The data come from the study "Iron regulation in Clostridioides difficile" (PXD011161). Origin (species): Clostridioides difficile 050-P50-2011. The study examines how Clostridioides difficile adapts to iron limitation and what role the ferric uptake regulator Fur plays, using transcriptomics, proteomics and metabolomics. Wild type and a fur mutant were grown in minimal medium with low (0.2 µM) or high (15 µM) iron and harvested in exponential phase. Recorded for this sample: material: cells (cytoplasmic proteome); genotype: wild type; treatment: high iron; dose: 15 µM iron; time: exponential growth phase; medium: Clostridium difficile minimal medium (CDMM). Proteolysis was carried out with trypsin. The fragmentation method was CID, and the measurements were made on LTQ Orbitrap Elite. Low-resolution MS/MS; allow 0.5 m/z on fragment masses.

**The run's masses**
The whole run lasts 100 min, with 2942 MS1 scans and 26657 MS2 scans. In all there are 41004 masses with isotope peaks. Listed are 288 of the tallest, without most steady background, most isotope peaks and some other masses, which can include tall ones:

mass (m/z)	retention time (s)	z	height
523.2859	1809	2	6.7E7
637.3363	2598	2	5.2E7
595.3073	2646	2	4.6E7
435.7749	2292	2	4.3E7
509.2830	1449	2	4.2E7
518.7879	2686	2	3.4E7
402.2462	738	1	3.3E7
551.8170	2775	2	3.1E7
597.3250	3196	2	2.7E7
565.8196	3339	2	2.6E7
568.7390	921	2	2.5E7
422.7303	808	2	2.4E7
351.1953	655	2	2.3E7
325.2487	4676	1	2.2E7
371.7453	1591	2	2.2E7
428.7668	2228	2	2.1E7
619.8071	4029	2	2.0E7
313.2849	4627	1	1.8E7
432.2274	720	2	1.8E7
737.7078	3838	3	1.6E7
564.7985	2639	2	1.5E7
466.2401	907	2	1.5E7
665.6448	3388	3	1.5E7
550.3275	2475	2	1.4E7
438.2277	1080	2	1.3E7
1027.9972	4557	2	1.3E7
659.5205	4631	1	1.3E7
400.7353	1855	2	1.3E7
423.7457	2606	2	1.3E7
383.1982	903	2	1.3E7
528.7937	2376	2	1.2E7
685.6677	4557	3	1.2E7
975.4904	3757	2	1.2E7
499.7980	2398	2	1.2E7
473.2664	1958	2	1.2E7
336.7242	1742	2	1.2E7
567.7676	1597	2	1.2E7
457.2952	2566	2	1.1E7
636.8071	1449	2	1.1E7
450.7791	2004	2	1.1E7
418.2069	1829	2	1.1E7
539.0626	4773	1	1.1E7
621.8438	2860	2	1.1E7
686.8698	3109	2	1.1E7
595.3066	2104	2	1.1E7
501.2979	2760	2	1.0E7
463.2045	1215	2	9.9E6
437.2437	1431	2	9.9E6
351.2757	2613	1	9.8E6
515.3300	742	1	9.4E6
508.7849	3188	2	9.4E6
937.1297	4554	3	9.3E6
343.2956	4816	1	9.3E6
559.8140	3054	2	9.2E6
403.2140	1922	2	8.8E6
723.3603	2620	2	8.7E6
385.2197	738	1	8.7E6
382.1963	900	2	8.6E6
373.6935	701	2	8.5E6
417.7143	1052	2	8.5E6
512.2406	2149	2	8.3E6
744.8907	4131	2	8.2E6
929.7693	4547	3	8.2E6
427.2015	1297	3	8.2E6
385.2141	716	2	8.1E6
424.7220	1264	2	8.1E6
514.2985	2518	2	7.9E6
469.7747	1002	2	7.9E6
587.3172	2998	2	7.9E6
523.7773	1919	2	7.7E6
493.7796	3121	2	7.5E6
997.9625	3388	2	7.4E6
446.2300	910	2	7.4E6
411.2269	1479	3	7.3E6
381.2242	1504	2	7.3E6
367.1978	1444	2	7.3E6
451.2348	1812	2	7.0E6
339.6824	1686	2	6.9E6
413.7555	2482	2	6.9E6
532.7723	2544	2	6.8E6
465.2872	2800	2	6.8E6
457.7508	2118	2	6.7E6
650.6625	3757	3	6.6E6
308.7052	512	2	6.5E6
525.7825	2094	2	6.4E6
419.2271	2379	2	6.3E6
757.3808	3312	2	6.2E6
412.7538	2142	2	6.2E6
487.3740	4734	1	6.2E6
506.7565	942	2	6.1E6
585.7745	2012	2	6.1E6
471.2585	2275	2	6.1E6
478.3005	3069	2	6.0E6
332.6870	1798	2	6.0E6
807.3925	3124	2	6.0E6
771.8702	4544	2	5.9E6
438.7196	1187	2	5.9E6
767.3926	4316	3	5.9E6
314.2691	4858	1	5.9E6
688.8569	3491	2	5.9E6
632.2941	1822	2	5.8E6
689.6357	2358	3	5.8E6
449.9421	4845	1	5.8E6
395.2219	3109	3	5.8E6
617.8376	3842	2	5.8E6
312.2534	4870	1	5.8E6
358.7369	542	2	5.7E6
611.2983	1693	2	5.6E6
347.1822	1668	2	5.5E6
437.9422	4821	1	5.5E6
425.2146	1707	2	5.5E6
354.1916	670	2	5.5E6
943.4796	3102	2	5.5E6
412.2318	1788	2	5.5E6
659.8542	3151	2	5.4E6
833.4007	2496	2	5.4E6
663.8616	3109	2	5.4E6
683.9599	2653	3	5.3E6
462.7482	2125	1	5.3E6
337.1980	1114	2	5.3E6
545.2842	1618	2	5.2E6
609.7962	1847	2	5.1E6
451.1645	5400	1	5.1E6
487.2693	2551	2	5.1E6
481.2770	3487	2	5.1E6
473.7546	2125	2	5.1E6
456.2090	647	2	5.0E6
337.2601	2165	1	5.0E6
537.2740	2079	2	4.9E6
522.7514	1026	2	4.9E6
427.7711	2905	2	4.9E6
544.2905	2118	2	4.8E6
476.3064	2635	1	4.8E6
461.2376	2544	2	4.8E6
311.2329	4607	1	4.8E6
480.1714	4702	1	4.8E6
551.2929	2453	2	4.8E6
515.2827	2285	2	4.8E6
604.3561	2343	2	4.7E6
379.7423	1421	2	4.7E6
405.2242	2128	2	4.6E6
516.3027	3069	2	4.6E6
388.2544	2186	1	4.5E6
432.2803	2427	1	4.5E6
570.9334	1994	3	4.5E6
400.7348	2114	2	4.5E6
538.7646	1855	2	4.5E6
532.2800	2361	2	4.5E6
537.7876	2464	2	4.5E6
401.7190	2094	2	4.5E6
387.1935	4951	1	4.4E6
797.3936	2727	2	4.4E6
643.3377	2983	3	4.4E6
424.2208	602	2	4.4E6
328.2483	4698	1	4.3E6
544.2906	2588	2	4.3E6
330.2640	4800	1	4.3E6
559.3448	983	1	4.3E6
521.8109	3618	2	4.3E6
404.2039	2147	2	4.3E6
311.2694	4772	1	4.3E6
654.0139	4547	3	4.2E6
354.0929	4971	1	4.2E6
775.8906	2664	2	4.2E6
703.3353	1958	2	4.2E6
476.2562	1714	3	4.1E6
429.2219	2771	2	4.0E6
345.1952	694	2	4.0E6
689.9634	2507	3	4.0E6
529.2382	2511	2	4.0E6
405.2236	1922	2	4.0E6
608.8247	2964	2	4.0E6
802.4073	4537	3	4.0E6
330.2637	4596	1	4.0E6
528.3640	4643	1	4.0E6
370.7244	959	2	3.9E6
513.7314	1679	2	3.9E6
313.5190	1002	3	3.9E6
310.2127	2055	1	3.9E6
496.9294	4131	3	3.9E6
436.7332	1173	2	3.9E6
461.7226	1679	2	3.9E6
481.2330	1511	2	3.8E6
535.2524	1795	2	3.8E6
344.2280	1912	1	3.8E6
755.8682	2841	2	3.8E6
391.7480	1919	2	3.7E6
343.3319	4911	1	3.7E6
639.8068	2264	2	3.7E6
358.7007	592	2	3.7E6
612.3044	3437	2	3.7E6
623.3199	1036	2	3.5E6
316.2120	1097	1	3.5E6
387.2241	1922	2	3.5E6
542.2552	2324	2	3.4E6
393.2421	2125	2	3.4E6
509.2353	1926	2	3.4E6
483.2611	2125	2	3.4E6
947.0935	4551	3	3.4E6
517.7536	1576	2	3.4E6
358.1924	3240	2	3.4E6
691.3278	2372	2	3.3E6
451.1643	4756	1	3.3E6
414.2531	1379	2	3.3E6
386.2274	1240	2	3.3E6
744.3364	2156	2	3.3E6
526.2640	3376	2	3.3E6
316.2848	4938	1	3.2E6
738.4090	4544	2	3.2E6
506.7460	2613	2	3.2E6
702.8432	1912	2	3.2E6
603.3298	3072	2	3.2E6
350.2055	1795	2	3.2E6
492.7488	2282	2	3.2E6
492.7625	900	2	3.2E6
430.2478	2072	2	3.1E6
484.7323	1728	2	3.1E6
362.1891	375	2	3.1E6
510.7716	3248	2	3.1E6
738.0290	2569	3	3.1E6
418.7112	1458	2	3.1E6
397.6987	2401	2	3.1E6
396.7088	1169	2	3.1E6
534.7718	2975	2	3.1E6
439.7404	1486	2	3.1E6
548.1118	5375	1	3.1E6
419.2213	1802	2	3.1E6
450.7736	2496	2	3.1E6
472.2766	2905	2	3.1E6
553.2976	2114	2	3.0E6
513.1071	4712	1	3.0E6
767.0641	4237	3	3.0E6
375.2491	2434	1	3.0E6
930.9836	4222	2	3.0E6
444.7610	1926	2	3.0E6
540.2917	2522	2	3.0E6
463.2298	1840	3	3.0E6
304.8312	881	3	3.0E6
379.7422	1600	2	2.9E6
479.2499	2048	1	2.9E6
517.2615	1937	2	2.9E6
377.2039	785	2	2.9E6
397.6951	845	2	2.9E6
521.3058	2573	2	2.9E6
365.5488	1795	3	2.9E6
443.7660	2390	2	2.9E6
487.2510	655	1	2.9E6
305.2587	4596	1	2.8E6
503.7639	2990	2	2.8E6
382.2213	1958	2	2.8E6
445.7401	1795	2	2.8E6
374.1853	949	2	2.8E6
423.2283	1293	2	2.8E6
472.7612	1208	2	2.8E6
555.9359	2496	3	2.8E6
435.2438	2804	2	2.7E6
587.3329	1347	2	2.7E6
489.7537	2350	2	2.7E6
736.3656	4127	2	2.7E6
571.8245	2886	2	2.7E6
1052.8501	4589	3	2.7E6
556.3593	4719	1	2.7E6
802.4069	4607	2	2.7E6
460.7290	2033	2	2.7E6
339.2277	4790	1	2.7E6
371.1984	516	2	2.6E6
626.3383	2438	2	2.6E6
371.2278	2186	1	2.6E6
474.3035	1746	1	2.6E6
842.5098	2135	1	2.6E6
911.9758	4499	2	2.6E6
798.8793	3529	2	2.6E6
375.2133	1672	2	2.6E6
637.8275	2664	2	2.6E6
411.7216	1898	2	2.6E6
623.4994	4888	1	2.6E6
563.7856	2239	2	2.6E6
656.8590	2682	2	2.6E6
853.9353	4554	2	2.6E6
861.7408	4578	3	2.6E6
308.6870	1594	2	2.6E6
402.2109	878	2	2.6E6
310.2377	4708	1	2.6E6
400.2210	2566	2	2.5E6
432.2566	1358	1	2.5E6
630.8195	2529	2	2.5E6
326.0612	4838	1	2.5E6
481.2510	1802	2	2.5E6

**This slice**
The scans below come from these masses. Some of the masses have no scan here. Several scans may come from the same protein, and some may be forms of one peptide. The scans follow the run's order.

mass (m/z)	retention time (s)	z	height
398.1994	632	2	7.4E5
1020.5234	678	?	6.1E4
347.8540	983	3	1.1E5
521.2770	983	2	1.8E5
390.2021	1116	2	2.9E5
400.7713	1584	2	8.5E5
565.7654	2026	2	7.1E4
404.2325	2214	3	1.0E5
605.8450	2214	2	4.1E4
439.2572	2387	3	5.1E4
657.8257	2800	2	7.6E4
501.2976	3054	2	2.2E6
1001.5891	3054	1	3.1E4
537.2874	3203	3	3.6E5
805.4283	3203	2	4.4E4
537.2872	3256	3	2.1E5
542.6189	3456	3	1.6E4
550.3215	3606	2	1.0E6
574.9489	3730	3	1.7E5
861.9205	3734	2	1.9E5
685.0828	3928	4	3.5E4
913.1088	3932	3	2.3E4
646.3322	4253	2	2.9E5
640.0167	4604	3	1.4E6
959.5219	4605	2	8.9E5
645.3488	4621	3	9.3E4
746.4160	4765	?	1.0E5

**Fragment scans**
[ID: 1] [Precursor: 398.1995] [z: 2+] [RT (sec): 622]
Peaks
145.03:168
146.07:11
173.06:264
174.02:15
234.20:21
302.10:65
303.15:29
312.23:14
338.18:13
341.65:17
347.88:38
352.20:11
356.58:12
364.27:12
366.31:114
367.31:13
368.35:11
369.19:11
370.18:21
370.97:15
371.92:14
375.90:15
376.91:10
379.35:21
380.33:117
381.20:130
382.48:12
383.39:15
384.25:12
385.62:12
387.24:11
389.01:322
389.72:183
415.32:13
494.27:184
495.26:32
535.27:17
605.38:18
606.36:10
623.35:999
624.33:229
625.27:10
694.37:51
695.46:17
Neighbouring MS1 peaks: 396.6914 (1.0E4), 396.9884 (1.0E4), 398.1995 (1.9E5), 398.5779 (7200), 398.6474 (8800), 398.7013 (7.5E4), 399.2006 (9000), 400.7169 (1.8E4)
Marked peaks:
- 234.20: y2 +SK
- 381.20: y3 +M[Oxidation]
- 494.27: y4 +I
- 623.35: y5 +E
- 694.37: y6 +A
- 347.88: y6 2+
- 173.06: b2 +TA
- 302.10: b3 +E
- 145.03: a2
- 389.01: prec-H2O 2+
- 495.26: y4 isotope
- 624.33: y5 isotope
- 695.46: y6 isotope
ID: TAEIM[Oxidation]SK, probability 0.99

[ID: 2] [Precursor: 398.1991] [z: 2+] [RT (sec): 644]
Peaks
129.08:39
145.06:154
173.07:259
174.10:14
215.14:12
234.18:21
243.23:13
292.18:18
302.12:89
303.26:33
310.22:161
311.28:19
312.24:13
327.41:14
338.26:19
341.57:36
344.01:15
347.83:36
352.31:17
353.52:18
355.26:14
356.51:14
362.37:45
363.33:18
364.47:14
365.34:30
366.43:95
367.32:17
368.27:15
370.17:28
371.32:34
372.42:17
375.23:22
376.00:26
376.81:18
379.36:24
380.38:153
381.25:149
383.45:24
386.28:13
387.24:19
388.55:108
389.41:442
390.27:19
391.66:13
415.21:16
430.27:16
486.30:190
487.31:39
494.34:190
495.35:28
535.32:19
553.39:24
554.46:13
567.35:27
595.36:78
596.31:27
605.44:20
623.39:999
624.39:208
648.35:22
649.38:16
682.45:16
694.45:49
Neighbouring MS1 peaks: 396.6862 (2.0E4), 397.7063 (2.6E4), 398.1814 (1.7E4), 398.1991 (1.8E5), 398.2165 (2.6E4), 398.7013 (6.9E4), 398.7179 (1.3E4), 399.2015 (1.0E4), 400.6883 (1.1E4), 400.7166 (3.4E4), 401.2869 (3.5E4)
Same precursor as scan 1 and at about the same time. The peaks in common include that scan's b2, b3, y2, y3, y4, y5, y6 and y6 2+.
Marked peaks:
- 234.18: y2 +SK
- 381.25: y3 +M[Oxidation]
- 494.34: y4 +I
- 623.39: y5 +E
- 694.45: y6 +A
- 347.83: y6 2+
- 173.07: b2 +TA
- 302.12: b3 +E
- 129.08: y1-H2O
- 145.06: a2
- 389.41: prec-H2O 2+
- 495.35: y4 isotope
- 624.39: y5 isotope
ID: TAEIM[Oxidation]SK, probability 0.99

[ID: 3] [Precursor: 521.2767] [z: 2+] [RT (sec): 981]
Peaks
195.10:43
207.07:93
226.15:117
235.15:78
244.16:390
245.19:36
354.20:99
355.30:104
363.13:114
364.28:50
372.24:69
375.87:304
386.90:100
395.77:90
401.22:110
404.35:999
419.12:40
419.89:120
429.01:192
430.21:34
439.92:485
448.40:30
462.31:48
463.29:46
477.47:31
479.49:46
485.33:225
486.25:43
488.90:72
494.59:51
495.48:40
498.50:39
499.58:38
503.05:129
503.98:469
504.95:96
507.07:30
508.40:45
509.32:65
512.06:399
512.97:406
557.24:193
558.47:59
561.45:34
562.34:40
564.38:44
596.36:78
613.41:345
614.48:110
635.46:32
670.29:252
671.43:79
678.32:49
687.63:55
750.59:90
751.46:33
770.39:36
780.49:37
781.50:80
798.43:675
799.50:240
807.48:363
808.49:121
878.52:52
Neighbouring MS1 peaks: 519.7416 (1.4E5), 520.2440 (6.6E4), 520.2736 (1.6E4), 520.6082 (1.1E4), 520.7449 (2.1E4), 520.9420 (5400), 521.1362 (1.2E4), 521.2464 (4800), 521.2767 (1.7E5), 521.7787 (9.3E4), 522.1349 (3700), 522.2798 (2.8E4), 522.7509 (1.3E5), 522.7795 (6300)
Marked peaks:
- 244.16: y2 +PK
- 372.24: y3 +Q
- 485.33: y4 +I
- 613.41: y5 +Q
- 750.59: y6 +H
- 375.87: y6 2+
- 807.48: y7 +G
- 404.35: y7 2+
- 878.52: y8 +A
- 439.92: y8 2+
- 235.15: b2 +YA
- 557.24: b5 +GHQ
- 670.29: b6 +I
- 798.43: b7 +Q
- 226.15: y2-H2O
- 354.20: y3-H2O
- 355.30: y3-NH3
- 596.36: y5-NH3
- 207.07: a2
- 401.22: a4
- 770.39: a7
- 512.06: prec-H2O 2+
- 486.25: y4 isotope
- 614.48: y5 isotope
- 671.43: b6 isotope
- 751.46: y6 isotope
- 799.50: b7 isotope
- 808.49: y7 isotope
ID: YAGHQIQPK, probability 0.99

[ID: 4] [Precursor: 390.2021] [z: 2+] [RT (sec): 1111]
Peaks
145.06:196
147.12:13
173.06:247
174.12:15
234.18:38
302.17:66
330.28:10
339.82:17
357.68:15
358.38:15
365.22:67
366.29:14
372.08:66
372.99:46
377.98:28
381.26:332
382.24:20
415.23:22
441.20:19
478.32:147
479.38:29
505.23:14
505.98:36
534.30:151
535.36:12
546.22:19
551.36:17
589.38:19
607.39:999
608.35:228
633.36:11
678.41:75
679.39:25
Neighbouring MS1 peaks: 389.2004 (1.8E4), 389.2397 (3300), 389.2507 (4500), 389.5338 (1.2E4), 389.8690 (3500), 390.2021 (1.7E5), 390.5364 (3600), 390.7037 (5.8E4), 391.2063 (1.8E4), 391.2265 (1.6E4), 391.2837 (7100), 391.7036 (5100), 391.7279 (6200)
Compared with scan 2, this peptide measures about 15.99 Da lighter. Recurring here: that scan's b2, b3 and y2. Shifted by that mass: that scan's y3 to 365.22, y4 to 478.32, y5 to 607.39, y6 to 678.41.
Marked peaks:
- 147.12: y1 +K
- 234.18: y2 +S
- 365.22: y3 +M
- 478.32: y4 +I
- 607.39: y5 +E
- 678.41: y6 +A
- 173.06: b2 +TA
- 302.17: b3 +E
- 415.23: b4 +I
- 633.36: b6 +MS
- 145.06: a2
- 381.26: prec-H2O 2+
- 366.29: y3 isotope
- 479.38: y4 isotope
- 608.35: y5 isotope
- 679.39: y6 isotope
ID: TAEIMSK, probability 0.99

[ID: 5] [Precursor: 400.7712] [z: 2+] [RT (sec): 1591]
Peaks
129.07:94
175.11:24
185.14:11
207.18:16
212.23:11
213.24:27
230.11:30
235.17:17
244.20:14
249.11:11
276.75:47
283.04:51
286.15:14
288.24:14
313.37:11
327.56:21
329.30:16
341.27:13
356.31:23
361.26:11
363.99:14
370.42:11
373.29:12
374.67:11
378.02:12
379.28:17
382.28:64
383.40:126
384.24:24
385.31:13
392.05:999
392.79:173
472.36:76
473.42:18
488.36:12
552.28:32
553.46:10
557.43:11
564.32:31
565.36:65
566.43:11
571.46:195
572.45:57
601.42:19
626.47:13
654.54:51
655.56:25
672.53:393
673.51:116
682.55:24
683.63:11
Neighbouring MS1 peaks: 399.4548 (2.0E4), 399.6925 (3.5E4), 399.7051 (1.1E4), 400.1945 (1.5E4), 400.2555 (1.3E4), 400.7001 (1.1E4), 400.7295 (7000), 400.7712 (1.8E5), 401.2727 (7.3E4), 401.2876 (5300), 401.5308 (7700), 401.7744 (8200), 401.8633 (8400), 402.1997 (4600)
Marked peaks:
- 175.11: y1 +R
- 472.36: y4 +ALL
- 571.46: y5 +V
- 672.53: y6 +T
- 230.11: b2 +KT
- 654.54: y6-H2O
- 213.24: b2-NH3
- 382.28: b4-H2O
- 383.40: y3-H2O or b4-NH3
- 392.05: prec-H2O 2+
- 473.42: y4 isotope
- 572.45: y5 isotope
- 655.56: y6-H2O isotope
- 673.51: y6 isotope
ID: KTVALLR, probability 0.95

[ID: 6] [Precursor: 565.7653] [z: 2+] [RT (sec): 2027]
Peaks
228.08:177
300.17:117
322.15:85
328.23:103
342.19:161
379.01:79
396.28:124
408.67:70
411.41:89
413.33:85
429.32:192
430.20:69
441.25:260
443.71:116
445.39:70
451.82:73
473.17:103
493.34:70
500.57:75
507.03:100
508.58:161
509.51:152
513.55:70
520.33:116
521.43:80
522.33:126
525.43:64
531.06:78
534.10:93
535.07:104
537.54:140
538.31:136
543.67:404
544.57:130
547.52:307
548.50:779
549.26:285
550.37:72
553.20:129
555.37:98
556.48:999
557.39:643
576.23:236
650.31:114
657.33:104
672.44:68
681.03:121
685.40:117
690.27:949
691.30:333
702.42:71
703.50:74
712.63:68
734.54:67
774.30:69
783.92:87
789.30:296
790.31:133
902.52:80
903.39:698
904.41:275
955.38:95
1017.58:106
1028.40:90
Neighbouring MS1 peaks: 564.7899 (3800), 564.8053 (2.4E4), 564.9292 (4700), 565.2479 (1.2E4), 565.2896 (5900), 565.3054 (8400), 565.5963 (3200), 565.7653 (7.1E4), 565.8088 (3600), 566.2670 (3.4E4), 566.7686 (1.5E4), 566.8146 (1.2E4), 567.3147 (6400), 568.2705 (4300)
Marked peaks:
- 300.17: y3 +GSH
- 576.23: y5 +FE
- 690.27: y6 +N
- 789.30: y7 +V
- 903.39: y8 +N
- 1017.58: y9 +N
- 228.08: b2 +IN
- 342.19: b3 +N
- 441.25: b4 +V
- 555.37: b5 +N
- 702.42: b6 +F
- 685.40: b6-NH3
- 413.33: a4
- 556.48: prec-H2O 2+
- 691.30: y6 isotope
- 790.31: y7 isotope
- 904.41: y8 isotope
ID: INNVNFEGSH, probability 0.99

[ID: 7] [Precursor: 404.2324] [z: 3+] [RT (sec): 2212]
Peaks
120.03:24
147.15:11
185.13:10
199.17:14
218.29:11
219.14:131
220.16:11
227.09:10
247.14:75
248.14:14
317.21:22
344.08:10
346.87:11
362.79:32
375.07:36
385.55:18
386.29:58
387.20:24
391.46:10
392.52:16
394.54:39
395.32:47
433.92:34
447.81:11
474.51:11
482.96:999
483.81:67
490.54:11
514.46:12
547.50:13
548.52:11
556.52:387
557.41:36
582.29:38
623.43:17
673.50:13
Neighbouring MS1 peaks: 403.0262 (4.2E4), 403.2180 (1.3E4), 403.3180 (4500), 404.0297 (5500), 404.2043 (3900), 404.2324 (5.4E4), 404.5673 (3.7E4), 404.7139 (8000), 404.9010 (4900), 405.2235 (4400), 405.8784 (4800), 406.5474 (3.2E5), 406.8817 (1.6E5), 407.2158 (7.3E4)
Marked peaks:
- 317.21: y3 +VAK
- 482.96: y8 2+
- 556.52: y9 2+ +F
- 247.14: b2 +VF
- 219.14: a2
- 120.03: Imm-F
ID: VFYKENIVAK, probability 0.99

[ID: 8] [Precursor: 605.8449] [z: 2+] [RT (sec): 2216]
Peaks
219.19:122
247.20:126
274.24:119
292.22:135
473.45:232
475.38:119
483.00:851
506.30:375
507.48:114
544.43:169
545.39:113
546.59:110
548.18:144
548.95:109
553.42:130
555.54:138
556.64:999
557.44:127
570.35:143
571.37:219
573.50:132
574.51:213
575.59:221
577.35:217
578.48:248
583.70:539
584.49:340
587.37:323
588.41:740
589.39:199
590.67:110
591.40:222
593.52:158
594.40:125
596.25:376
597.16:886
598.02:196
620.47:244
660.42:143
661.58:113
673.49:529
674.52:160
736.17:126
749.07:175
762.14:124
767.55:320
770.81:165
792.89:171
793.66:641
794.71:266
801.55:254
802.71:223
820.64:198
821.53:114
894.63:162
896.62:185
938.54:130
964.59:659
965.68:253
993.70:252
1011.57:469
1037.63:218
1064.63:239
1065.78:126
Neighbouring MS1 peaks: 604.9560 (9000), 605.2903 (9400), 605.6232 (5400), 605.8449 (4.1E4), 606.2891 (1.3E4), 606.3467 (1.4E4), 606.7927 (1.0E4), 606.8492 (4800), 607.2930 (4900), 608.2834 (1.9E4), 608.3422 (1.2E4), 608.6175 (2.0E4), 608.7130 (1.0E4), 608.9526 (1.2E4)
Same neutral mass as scan 7, at another charge and at about the same time. Recurring here: that scan's b2, y8 2+ and y9 2+.
Marked peaks:
- 544.43: y5
- 673.49: y6 +E
- 801.55: y7 +K
- 964.59: y8 +Y
- 483.00: y8 2+
- 556.64: y9 2+ +F
- 247.20: b2 +VF
- 894.63: b7
- 993.70: b8 +V
- 1064.63: b9 +A
- 219.19: a2
- 597.16: prec-H2O 2+
- 674.52: y6 isotope
- 965.68: y8 isotope
- 1065.78: b9 isotope
ID: VFYKENIVAK, probability 0.99

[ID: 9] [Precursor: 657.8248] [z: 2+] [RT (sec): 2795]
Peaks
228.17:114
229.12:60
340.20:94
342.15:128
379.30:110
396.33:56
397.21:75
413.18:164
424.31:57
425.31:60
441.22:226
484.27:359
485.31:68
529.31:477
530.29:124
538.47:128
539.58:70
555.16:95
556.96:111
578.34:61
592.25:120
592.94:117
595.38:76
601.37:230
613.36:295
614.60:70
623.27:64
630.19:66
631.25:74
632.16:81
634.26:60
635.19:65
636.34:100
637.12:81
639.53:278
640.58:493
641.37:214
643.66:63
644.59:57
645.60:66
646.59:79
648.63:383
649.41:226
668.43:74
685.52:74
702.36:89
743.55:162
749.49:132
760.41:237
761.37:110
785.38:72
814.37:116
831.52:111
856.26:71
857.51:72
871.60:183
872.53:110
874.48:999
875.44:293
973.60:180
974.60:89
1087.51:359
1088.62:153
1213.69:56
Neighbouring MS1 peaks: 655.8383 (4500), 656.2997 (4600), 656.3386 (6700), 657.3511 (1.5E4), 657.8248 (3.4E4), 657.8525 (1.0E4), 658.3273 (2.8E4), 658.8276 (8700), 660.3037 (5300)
Compared with scan 6, the neutral mass is about 184.12 Da heavier. The peaks in common include that scan's b2, b3, b4 and b6. Moved by the same mass: scan 6's y3 to 484.27 (y5 here), y5 to 760.41 (y7 here), y6 to 874.48 (y8 here), y7 to 973.60 (y9 here), y8 to 1087.51 (y10 here).
Marked peaks:
- 340.20: y3 +HAL
- 484.27: y5 +GS
- 613.36: y6 +E
- 760.41: y7 +F
- 874.48: y8 +N
- 973.60: y9 +V
- 1087.51: y10 +N
- 601.37: y11 2+ +N
- 228.17: b2 +IN
- 342.15: b3 +N
- 441.22: b4 +V
- 702.36: b6 +NF
- 831.52: b7 +E
- 556.96: b10 2+ +GSH
- 595.38: y6-H2O
- 857.51: y8-NH3
- 424.31: b4-NH3
- 814.37: b7-NH3
- 413.18: a4
- 648.63: prec-H2O 2+
- 485.31: y5 isotope
- 761.37: y7 isotope
- 875.44: y8 isotope
- 974.60: y9 isotope
- 1088.62: y10 isotope
ID: INNVNFEGSHAL, probability 0.99

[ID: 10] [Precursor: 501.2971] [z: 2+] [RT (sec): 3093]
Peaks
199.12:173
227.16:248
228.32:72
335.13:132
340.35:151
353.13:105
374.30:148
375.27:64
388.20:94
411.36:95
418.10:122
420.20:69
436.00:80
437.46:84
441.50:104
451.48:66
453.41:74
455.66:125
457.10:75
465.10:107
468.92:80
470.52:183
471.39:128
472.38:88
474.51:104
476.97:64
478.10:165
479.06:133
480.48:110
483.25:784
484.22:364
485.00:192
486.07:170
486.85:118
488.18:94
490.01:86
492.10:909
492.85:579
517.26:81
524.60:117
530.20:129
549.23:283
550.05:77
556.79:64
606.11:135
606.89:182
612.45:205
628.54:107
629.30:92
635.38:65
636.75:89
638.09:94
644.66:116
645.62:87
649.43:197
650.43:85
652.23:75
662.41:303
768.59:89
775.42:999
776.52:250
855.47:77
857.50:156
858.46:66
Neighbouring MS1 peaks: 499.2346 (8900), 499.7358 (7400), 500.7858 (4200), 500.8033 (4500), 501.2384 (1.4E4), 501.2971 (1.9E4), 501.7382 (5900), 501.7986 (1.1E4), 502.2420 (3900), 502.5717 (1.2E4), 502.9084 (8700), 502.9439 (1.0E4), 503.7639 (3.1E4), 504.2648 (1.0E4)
Marked peaks:
- 478.10: y4
- 549.23: y5 +A
- 662.41: y6 +L
- 775.42: y7 +L
- 388.20: y7 2+
- 227.16: b2 +IL
- 340.35: b3 +L
- 453.41: b4 +L
- 768.59: b7 +AED
- 855.47: b8 +S
- 635.38: b6-H2O
- 199.12: a2
- 492.10: prec-H2O 2+
- 550.05: y5 isotope
- 776.52: y7 isotope
ID: ILLLAEDSK, probability 0.99

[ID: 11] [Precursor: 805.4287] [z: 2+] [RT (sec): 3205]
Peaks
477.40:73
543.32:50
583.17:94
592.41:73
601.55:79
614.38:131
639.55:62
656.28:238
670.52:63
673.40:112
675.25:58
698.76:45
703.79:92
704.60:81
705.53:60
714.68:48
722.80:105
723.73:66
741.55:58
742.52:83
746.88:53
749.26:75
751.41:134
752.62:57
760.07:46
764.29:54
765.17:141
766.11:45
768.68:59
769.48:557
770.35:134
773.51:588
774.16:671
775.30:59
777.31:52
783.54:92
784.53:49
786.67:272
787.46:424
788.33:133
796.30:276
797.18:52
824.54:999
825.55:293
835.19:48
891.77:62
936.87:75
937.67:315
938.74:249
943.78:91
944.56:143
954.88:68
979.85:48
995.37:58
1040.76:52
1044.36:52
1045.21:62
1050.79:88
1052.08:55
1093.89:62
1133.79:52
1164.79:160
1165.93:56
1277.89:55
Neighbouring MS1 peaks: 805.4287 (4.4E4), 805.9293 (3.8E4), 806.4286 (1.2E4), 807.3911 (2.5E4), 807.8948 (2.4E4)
Marked peaks:
- 477.40: y4
- 614.38: y5 +H
- 824.54: y7 +PI
- 937.67: y8 +L
- 1050.79: y9 +I
- 1164.79: y10 +N
- 583.17: y10 2+
- 1277.89: y11 +L
- 639.55: y11 2+
- 703.79: y13 2+ +GA
- 673.40: b7
- 786.67: b8 +L
- 1133.79: b11 +PIH
- 543.32: b6-NH3
- 769.48: b8-NH3
- 770.35: b8-NH3 isotope
- 825.55: y7 isotope
- 1165.93: y10 isotope
ID: GM[Oxidation]GALNILPIHSQSR, probability 0.99

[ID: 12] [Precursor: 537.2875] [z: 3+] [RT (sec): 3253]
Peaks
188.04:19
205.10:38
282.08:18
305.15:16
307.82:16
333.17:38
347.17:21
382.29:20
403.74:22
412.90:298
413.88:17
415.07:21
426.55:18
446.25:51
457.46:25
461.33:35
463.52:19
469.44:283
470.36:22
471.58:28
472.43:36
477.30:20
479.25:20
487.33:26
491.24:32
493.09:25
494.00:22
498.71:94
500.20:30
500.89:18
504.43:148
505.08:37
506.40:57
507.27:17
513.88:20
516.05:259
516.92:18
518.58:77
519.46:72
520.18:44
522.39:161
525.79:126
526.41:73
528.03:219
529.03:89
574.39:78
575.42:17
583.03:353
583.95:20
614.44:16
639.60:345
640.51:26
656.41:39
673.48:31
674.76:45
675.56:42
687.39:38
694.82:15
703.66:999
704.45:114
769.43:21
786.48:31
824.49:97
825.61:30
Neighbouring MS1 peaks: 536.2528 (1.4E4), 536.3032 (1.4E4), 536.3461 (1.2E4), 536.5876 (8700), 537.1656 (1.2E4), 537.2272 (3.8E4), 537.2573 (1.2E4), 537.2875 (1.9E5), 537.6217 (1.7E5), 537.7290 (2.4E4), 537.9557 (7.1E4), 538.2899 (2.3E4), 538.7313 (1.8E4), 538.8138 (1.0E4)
The same neutral mass as scan 11, in a different charge state. The peaks in common include scan 11's b7, b8, y4, y7, y10 2+, y11 2+ and y13 2+.
Marked peaks:
- 477.30: y4
- 824.49: y7 +PIH
- 412.90: y7 2+
- 525.79: y9 2+ +IL
- 583.03: y10 2+ +N
- 639.60: y11 2+ +L
- 703.66: y13 2+ +GA
- 205.10: b2 +GM[Oxidation]
- 333.17: b4 +GA
- 446.25: b5 +L
- 673.48: b7 +NI
- 786.48: b8 +L
- 498.71: b10 2+ +PI
- 469.44: y8 2+ or y13 3+
- 825.61: y7 isotope
ID: GM[Oxidation]GALNILPIHSQSR, probability 0.99

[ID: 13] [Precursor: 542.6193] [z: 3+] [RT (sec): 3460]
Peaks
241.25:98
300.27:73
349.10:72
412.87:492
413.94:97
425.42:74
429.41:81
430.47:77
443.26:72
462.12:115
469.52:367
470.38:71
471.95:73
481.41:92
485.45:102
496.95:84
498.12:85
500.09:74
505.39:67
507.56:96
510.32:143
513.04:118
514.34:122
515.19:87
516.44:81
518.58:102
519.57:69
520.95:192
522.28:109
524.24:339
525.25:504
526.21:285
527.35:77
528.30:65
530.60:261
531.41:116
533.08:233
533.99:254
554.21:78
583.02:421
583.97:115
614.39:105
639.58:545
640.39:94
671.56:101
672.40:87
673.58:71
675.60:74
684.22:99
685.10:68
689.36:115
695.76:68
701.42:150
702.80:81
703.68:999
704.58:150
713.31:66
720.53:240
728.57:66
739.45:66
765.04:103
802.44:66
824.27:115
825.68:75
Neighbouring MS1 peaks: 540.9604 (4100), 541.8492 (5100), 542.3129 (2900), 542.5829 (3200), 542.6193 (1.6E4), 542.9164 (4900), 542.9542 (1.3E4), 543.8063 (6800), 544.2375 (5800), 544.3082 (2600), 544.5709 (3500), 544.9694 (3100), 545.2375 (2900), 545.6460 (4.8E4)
Against scan 11, the neutral mass is about 15.99 Da heavier. The peaks in common include scan 11's y5, y7, y10 2+, y11 2+ and y13 2+. Shifted by that mass: scan 11's b7 to 689.36, b8 to 802.44.
Marked peaks:
- 614.39: y5
- 824.27: y7 +PI
- 412.87: y7 2+
- 583.02: y10 2+ +NIL
- 639.58: y11 2+ +L
- 703.68: y13 2+ +GA
- 349.10: b4
- 462.12: b5 +L
- 689.36: b7 +NI
- 802.44: b8 +L
- 469.52: y8 2+ or y13 3+
ID: GM[Dioxidation]GALNILPIHSQSR, probability 0.85; anything else, probability 0.15

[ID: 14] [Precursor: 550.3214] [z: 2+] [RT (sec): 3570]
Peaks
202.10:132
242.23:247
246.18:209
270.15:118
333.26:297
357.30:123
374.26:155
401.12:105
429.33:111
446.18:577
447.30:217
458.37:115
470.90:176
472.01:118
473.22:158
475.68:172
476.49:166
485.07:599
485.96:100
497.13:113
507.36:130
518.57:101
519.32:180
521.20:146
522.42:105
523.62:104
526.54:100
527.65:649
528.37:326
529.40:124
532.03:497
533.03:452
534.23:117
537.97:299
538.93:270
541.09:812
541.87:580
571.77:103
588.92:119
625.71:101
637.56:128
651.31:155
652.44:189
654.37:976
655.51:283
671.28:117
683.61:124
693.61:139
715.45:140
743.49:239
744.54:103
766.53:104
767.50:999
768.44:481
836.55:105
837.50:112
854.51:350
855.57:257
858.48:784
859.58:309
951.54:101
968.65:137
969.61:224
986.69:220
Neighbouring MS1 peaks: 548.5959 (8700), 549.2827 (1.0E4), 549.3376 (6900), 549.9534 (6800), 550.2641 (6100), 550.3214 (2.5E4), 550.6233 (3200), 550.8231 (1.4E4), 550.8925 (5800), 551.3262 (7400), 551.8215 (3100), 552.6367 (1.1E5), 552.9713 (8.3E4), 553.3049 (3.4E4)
Marked peaks:
- 246.18: y2 +NL
- 333.26: y3 +S
- 446.18: y4 +L
- 743.49: y7 +PSI
- 858.48: y8 +D
- 986.69: y9 +K
- 242.23: b2 +IK
- 357.30: b3 +D
- 654.37: b6 +PSI
- 767.50: b7 +L
- 854.51: b8 +S
- 968.65: b9 +N
- 836.55: b8-H2O
- 837.50: b8-NH3
- 951.54: b9-NH3
- 485.07: b9 2+ or y9-H2O 2+
- 541.09: prec-H2O 2+
- 447.30: y4 isotope
- 655.51: b6 isotope
- 744.54: y7 isotope
- 768.44: b7 isotope
- 859.58: y8 isotope
ID: IKDPSILSNL, probability 0.99

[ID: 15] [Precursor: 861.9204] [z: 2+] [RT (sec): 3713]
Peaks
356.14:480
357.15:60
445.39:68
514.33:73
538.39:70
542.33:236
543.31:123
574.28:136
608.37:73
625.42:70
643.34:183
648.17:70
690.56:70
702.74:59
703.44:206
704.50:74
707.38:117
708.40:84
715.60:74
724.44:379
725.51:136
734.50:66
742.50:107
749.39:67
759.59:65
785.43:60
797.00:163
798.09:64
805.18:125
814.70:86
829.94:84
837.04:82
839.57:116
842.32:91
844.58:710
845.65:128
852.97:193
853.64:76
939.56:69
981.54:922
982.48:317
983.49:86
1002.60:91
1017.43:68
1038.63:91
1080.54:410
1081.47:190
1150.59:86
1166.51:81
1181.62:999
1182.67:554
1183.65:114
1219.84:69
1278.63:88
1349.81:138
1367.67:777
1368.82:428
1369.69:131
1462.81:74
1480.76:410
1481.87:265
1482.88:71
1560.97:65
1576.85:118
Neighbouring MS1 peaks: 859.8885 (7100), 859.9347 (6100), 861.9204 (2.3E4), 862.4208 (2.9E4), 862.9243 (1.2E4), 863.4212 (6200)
Marked peaks:
- 445.39: y4
- 574.28: y5 +E
- 703.44: y6 +E
- 981.54: y8 +DY
- 1080.54: y9 +V
- 1181.62: y10 +T
- 1367.67: y11 +W
- 1480.76: y12 +L
- 805.18: y13 2+ +Q
- 356.14: b3 +NQL
- 542.33: b4 +W
- 643.34: b5 +T
- 742.50: b6 +V
- 1278.63: b10
- 1576.85: b13 +GLQ
- 1462.81: y12-H2O
- 625.42: b5-H2O
- 724.44: b6-H2O
- 514.33: a4
- 852.97: prec-H2O 2+
- 357.15: b3 isotope
- 704.50: y6 isotope
- 725.51: b6-H2O isotope
- 982.48: y8 isotope
- 1081.47: y9 isotope
- 1182.67: y10 isotope
- 1368.82: y11 isotope
- 1481.87: y12 isotope
ID: NQLWTVDYEEGLQK, probability 0.99

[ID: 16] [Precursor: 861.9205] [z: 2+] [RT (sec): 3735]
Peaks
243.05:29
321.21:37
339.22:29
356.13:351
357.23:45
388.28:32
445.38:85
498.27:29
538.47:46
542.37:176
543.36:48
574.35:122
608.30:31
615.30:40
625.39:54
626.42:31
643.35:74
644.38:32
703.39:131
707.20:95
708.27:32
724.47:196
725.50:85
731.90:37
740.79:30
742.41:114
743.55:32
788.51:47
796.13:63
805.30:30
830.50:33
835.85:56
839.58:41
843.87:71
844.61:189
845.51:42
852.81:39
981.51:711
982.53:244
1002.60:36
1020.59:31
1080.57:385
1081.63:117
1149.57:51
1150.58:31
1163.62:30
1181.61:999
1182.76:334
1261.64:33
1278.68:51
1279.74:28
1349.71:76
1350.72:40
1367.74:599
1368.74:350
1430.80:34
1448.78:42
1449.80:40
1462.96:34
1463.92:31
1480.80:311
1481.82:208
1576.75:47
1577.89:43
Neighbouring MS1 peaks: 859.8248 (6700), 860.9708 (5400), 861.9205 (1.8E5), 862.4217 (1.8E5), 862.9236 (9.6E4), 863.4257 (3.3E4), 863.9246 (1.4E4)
Same precursor as scan 15 and at about the same time. The peaks in common include scan 15's y4, y5, y6, y8, y9, y10, y11 and y12.
Marked peaks:
- 388.28: y3 +LQK
- 445.38: y4 +G
- 574.35: y5 +E
- 703.39: y6 +E
- 981.51: y8 +DY
- 1080.57: y9 +V
- 1181.61: y10 +T
- 1367.74: y11 +W
- 1480.80: y12 +L
- 243.05: b2 +NQ
- 356.13: b3 +L
- 542.37: b4 +W
- 643.35: b5 +T
- 742.41: b6 +V
- 1020.59: b8 +DY
- 1149.57: b9 +E
- 1278.68: b10 +E
- 1448.78: b12 +GL
- 1576.75: b13 +Q
- 1163.62: y10-H2O
- 1349.71: y11-H2O
- 339.22: b3-NH3
- 625.39: b5-H2O
- 724.47: b6-H2O
- 839.58: b7-H2O
- 1002.60: b8-H2O
- 1261.64: b10-NH3
- 1430.80: b12-H2O
- 615.30: a5
- 357.23: b3 isotope
- 543.36: b4 isotope
- 644.38: b5 isotope
- 743.55: b6 isotope
- 982.53: y8 isotope
- 1081.63: y9 isotope
- 1150.58: b9 isotope
- 1182.76: y10 isotope
- 1279.74: b10 isotope
- 1368.74: y11 isotope
- 1449.80: b12 isotope
- 1481.82: y12 isotope
- 1577.89: b13 isotope
ID: NQLWTVDYEEGLQK, probability 0.99

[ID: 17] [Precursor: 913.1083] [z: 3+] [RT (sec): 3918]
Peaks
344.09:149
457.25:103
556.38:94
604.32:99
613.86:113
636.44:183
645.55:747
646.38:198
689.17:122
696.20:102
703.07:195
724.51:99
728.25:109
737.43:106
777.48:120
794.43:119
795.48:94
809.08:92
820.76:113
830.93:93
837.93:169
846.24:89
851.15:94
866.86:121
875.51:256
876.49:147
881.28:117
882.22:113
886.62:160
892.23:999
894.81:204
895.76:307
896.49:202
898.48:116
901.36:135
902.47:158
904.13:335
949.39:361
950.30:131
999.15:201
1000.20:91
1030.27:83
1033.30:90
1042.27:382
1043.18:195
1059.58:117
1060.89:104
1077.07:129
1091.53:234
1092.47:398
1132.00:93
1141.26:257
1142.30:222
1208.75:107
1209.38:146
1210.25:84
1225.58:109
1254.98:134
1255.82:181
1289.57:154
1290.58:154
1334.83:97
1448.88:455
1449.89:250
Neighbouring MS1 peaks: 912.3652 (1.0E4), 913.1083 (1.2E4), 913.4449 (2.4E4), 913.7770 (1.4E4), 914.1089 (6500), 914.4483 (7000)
Marked peaks:
- 875.51: y7
- 1289.57: y11
- 645.55: y11 2+
- 703.07: y12 2+ +D
- 949.39: y18 2+
- 1042.27: y20 2+ +SV
- 1091.53: y21 2+ +V
- 728.25: y21 3+
- 1141.26: y22 2+ +V
- 1254.98: y24 2+ +DL
- 344.09: b3 +DID
- 457.25: b4 +L
- 556.38: b5 +V
- 1448.88: b15
- 837.93: b17 2+ +PE
- 1208.75: b24 2+
- 876.49: y7 isotope
- 1290.58: y11 isotope
- 1449.89: b15 isotope
ID: DIDLVVSVAHAGGVDPETSHSTVEM[Oxidation]R, probability 0.99

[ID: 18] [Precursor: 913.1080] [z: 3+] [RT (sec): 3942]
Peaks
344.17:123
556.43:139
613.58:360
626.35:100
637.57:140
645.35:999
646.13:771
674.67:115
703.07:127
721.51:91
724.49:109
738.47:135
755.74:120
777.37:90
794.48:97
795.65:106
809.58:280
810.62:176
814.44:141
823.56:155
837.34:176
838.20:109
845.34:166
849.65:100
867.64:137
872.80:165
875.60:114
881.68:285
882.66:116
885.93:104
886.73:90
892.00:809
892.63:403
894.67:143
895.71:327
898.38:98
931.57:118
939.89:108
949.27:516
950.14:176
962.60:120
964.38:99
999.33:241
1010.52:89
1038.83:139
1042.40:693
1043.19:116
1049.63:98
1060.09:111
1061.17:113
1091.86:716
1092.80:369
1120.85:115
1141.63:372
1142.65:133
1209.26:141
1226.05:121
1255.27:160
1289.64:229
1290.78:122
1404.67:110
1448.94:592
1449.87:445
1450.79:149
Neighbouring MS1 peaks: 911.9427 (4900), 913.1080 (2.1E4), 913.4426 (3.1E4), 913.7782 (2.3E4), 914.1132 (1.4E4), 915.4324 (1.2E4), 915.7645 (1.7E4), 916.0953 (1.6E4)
The same precursor as scan 17 and at about the same time. The peaks in common include scan 17's y7, y11, y11 2+, y12 2+, y18 2+, y20 2+, y21 2+ and y24 2+.
Marked peaks:
- 738.47: y6
- 875.60: y7 +H
- 962.60: y8 +S
- 1289.64: y11 +PET
- 645.35: y11 2+
- 1404.67: y12 +D
- 703.07: y12 2+
- 809.58: y15 2+ +GGV
- 845.34: y16 2+ +A
- 949.27: y18 2+ +AH
- 1042.40: y20 2+ +SV
- 1091.86: y21 2+ +V
- 1255.27: y24 2+ +DLV
- 344.17: b3 +DID
- 556.43: b5 +LV
- 1049.63: b10
- 1448.94: b15
- 1290.78: y11 isotope
- 1449.87: b15 isotope
ID: DIDLVVSVAHAGGVDPETSHSTVEM[Oxidation]R, probability 0.99

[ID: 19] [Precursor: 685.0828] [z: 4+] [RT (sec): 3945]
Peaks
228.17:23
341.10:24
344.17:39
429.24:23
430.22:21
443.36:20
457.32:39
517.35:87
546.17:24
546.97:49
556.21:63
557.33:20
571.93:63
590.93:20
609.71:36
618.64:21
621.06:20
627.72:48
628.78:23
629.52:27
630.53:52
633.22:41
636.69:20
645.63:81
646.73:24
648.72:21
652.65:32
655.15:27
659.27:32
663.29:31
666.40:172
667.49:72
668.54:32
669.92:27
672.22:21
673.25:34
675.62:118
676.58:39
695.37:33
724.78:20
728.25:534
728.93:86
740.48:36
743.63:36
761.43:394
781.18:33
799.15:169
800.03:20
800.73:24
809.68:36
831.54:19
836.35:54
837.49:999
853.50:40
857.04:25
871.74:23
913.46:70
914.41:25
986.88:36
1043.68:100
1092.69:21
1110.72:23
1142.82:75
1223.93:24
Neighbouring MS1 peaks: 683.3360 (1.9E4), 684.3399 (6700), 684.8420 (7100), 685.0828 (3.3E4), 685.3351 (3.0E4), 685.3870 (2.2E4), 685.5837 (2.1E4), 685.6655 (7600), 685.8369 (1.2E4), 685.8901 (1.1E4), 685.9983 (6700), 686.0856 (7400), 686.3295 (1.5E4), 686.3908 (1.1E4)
Same neutral mass as scan 18, at another charge and at about the same time. Recurring here: that scan's b3, b5 and y11 2+.
Marked peaks:
- 645.63: y11 2+
- 913.46: y17 2+
- 666.40: y19 3+ +VA
- 728.25: y21 3+ +VS
- 761.43: y22 3+ +V
- 799.15: y23 3+ +L
- 344.17: b3 +DID
- 457.32: b4 +L
- 556.21: b5 +V
- 1043.68: b21 2+
- 837.49: y24 3+ or b17 2+
- 557.33: b5 isotope
ID: DIDLVVSVAHAGGVDPETSHSTVEM[Oxidation]R, probability 0.98

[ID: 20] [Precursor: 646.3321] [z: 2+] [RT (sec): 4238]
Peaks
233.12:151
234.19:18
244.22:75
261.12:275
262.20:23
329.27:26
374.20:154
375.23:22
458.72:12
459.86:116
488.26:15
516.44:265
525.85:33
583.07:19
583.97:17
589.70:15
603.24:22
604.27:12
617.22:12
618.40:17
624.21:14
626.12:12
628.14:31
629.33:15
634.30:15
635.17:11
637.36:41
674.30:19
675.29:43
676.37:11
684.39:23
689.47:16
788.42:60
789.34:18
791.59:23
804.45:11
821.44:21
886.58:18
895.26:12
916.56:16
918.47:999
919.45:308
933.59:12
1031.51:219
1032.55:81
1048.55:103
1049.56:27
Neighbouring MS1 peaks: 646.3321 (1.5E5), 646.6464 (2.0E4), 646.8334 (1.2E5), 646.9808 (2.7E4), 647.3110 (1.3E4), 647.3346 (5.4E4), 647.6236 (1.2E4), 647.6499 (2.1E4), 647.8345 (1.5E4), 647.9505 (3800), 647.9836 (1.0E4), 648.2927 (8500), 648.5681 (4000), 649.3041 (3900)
Marked peaks:
- 244.22: y2 +PK
- 488.26: y4 +ED
- 603.24: y5 +D
- 821.44: y7 +FA
- 918.47: y8 +P
- 459.86: y8 2+
- 1031.51: y9 +L
- 516.44: y9 2+
- 261.12: b2 +IF
- 374.20: b3 +L
- 618.40: b5 +PF
- 689.47: b6 +A
- 1048.55: b9 +DED
- 233.12: a2
- 637.36: prec-H2O 2+
- 375.23: b3 isotope
- 919.45: y8 isotope
- 1032.55: y9 isotope
- 1049.56: b9 isotope
ID: IFLPFADEDPK, probability 0.99

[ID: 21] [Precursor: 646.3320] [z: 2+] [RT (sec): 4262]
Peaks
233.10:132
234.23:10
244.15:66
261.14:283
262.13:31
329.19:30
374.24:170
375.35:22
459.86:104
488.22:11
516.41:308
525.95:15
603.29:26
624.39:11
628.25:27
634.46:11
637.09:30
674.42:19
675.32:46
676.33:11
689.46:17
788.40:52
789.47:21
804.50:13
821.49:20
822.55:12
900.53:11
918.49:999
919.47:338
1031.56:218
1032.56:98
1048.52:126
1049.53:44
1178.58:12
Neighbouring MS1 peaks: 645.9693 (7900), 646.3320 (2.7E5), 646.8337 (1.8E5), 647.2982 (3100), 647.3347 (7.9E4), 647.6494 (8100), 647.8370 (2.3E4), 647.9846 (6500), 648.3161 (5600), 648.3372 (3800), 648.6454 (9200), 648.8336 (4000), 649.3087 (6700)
Same precursor as scan 20 and at about the same time. Shared peaks include scan 20's b6, b9, y2, y5, y8, y8 2+, y9 and y9 2+.
Marked peaks:
- 244.15: y2 +PK
- 603.29: y5 +DED
- 918.49: y8 +PFA
- 459.86: y8 2+
- 1031.56: y9 +L
- 516.41: y9 2+
- 261.14: b2 +IF
- 374.24: b3 +L
- 689.46: b6 +PFA
- 804.50: b7 +D
- 1048.52: b9 +ED
- 233.10: a2
- 375.35: b3 isotope
- 919.47: y8 isotope
- 1032.56: y9 isotope
- 1049.53: b9 isotope
ID: IFLPFADEDPK, probability 0.99

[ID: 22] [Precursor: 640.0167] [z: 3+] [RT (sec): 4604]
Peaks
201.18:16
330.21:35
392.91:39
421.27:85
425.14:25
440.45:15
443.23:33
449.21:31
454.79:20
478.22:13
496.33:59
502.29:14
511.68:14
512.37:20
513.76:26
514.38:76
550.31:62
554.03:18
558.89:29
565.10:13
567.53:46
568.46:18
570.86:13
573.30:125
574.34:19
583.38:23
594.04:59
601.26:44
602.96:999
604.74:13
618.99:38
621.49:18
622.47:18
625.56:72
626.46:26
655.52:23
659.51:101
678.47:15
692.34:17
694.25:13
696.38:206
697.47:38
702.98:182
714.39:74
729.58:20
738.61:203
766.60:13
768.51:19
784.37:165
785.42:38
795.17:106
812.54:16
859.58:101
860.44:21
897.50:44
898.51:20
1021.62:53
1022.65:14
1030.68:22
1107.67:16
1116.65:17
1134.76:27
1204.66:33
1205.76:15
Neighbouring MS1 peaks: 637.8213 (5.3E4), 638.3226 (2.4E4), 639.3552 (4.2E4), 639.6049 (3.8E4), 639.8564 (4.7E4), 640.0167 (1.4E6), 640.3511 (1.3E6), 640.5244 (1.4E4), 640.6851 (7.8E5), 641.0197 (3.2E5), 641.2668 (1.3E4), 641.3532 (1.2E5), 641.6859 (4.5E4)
Marked peaks:
- 421.27: y3 +VM[Oxidation]R
- 550.31: y4 +E
- 784.37: y6 +FS
- 392.91: y6 2+
- 897.50: y7 +L
- 449.21: y7 2+
- 1107.67: y9 +PI
- 1204.66: y10 +P
- 602.96: y10 2+
- 659.51: y11 2+ +I
- 702.98: y12 2+ +S
- 738.61: y13 2+ +A
- 795.17: y14 2+ +L
- 859.58: y15 2+ +E
- 330.21: b3 +SLE
- 443.23: b4 +L
- 514.38: b5 +A
- 601.26: b6 +S
- 714.39: b7 +I
- 454.79: b9 2+ +PP
- 1021.62: b10 +I
- 1134.76: b11 +L
- 594.04: y10-H2O 2+
- 496.33: b5-H2O
- 583.38: b6-H2O
- 696.38: b7-H2O
- 558.89: b11-H2O 2+
- 573.30: a6
- 697.47: b7-H2O isotope
- 785.42: y6 isotope
- 898.51: y7 isotope
- 1022.65: b10 isotope
- 1205.76: y10 isotope
ID: SLELASIPPILFSEVM[Oxidation]R, probability 0.50; SLELASIPPIIFSEVM[Oxidation]R, probability 0.50
The sequence fits with Ile and with Leu.

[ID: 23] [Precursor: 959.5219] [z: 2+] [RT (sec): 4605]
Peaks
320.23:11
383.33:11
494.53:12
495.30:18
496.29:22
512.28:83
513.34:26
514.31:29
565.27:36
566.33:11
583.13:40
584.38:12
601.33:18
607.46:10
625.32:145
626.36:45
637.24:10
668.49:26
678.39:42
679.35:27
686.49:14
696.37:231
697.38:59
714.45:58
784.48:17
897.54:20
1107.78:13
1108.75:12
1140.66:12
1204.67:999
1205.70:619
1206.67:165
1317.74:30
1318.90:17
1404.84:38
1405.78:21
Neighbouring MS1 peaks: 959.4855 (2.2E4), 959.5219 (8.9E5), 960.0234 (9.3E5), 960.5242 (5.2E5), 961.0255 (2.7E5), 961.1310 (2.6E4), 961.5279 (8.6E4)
Marked peaks:
- 784.48: y6
- 897.54: y7 +L
- 1204.67: y10 +PPI
- 1317.74: y11 +I
- 1404.84: y12 +S
- 514.31: b5
- 601.33: b6 +S
- 714.45: b7 +I
- 496.29: b5-H2O
- 696.37: b7-H2O
- 1205.70: y10 isotope
- 1318.90: y11 isotope
- 1405.78: y12 isotope
ID: SLELASIPPILFSEVM[Oxidation]R, probability 0.45; SLELASIPPIIFSEVM[Oxidation]R, probability 0.45
The sequence fits with Ile and with Leu.

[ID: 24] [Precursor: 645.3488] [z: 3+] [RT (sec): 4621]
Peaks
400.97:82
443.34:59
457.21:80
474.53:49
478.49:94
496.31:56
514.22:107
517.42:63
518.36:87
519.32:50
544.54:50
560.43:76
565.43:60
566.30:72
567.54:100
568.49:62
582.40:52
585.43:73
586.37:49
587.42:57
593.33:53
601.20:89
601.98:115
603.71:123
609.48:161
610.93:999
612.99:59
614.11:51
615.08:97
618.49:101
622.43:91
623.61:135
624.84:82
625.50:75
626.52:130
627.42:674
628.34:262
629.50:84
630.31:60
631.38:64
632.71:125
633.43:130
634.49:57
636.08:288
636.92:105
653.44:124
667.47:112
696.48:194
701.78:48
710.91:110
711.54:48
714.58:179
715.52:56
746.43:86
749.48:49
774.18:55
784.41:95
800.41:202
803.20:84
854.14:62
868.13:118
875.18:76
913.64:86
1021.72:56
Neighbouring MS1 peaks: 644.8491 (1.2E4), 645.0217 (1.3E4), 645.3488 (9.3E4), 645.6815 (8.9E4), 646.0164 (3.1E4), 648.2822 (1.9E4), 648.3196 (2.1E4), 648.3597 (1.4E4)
Marked peaks:
- 566.30: y4
- 653.44: y5 +S
- 800.41: y6 +F
- 400.97: y6 2+
- 913.64: y7 +L
- 610.93: y10 2+ +PPI
- 667.47: y11 2+ +I
- 710.91: y12 2+ +S
- 746.43: y13 2+ +A
- 803.20: y14 2+ +L
- 443.34: b4
- 601.20: b6 +AS
- 714.58: b7 +I
- 1021.72: b10 +PPI
- 749.48: b14 2+
- 496.31: b5-H2O
- 696.48: b7-H2O
- 514.22: b5 or y8 2+
- 715.52: b7 isotope
ID: SLELASIPPILFSEVM[Dioxidation]R, probability 0.45; SLELASIPPIIFSEVM[Dioxidation]R, probability 0.45; anything else, probability 0.10
The sequence fits with Ile and with Leu.

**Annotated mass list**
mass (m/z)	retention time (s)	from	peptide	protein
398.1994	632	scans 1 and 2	TAEIM[Oxidation]SK	DUF4132 domain-containing protein (Q18D80)
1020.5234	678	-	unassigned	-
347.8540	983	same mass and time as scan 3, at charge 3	YAGHQIQPK	DUF4132 domain-containing protein (Q18D80)
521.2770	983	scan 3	YAGHQIQPK	DUF4132 domain-containing protein (Q18D80)
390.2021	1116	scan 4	TAEIMSK	DUF4132 domain-containing protein (Q18D80)
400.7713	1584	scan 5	KTVALLR	DUF4132 domain-containing protein (Q18D80)
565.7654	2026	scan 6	INNVNFEGSH	DUF4132 domain-containing protein (Q18D80)
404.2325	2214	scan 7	VFYKENIVAK	DUF4132 domain-containing protein (Q18D80)
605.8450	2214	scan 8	VFYKENIVAK	DUF4132 domain-containing protein (Q18D80)
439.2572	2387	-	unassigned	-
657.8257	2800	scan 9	INNVNFEGSHAL	DUF4132 domain-containing protein (Q18D80)
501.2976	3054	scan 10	ILLLAEDSK	DUF4132 domain-containing protein (Q18D80)
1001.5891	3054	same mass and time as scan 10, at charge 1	ILLLAEDSK	DUF4132 domain-containing protein (Q18D80)
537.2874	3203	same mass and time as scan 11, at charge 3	GM[Oxidation]GALNILPIHSQSR	DUF4132 domain-containing protein (Q18D80)
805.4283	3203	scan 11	GM[Oxidation]GALNILPIHSQSR	DUF4132 domain-containing protein (Q18D80)
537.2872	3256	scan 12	GM[Oxidation]GALNILPIHSQSR	DUF4132 domain-containing protein (Q18D80)
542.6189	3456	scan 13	GM[Dioxidation]GALNILPIHSQSR	DUF4132 domain-containing protein (Q18D80)
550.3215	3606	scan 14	IKDPSILSNL	DUF4132 domain-containing protein (Q18D80)
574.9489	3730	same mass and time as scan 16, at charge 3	NQLWTVDYEEGLQK	DUF4132 domain-containing protein (Q18D80)
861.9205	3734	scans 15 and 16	NQLWTVDYEEGLQK	DUF4132 domain-containing protein (Q18D80)
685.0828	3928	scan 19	DIDLVVSVAHAGGVDPETSHSTVEM[Oxidation]R	DUF4132 domain-containing protein (Q18D80)
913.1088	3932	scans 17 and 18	DIDLVVSVAHAGGVDPETSHSTVEM[Oxidation]R	DUF4132 domain-containing protein (Q18D80)
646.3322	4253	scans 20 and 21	IFLPFADEDPK	DUF4132 domain-containing protein (Q18D80)
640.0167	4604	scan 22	SLELASIPPILFSEVM[Oxidation]R (I or L uncertain)	DUF4132 domain-containing protein (Q18D80)
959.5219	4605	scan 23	SLELASIPPILFSEVM[Oxidation]R (I or L uncertain)	DUF4132 domain-containing protein (Q18D80)
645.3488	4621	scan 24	SLELASIPPILFSEVM[Dioxidation]R (I or L uncertain)	DUF4132 domain-containing protein (Q18D80)
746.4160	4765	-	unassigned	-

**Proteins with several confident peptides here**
- Scans 1, 2, 3, 4, 5, 6, 7, 8, 9, 10, 11, 12, 13, 14, 15, 16, 17, 18, 19, 20, 21, 22, 23 and 24: 13 peptides of DUF4132 domain-containing protein (CD630_03400, Q18D80). These scans cover residues 1475-1514, 1545-1587, 1600-1611, 1632-1646 and 1649-1685 of its 1685 residues.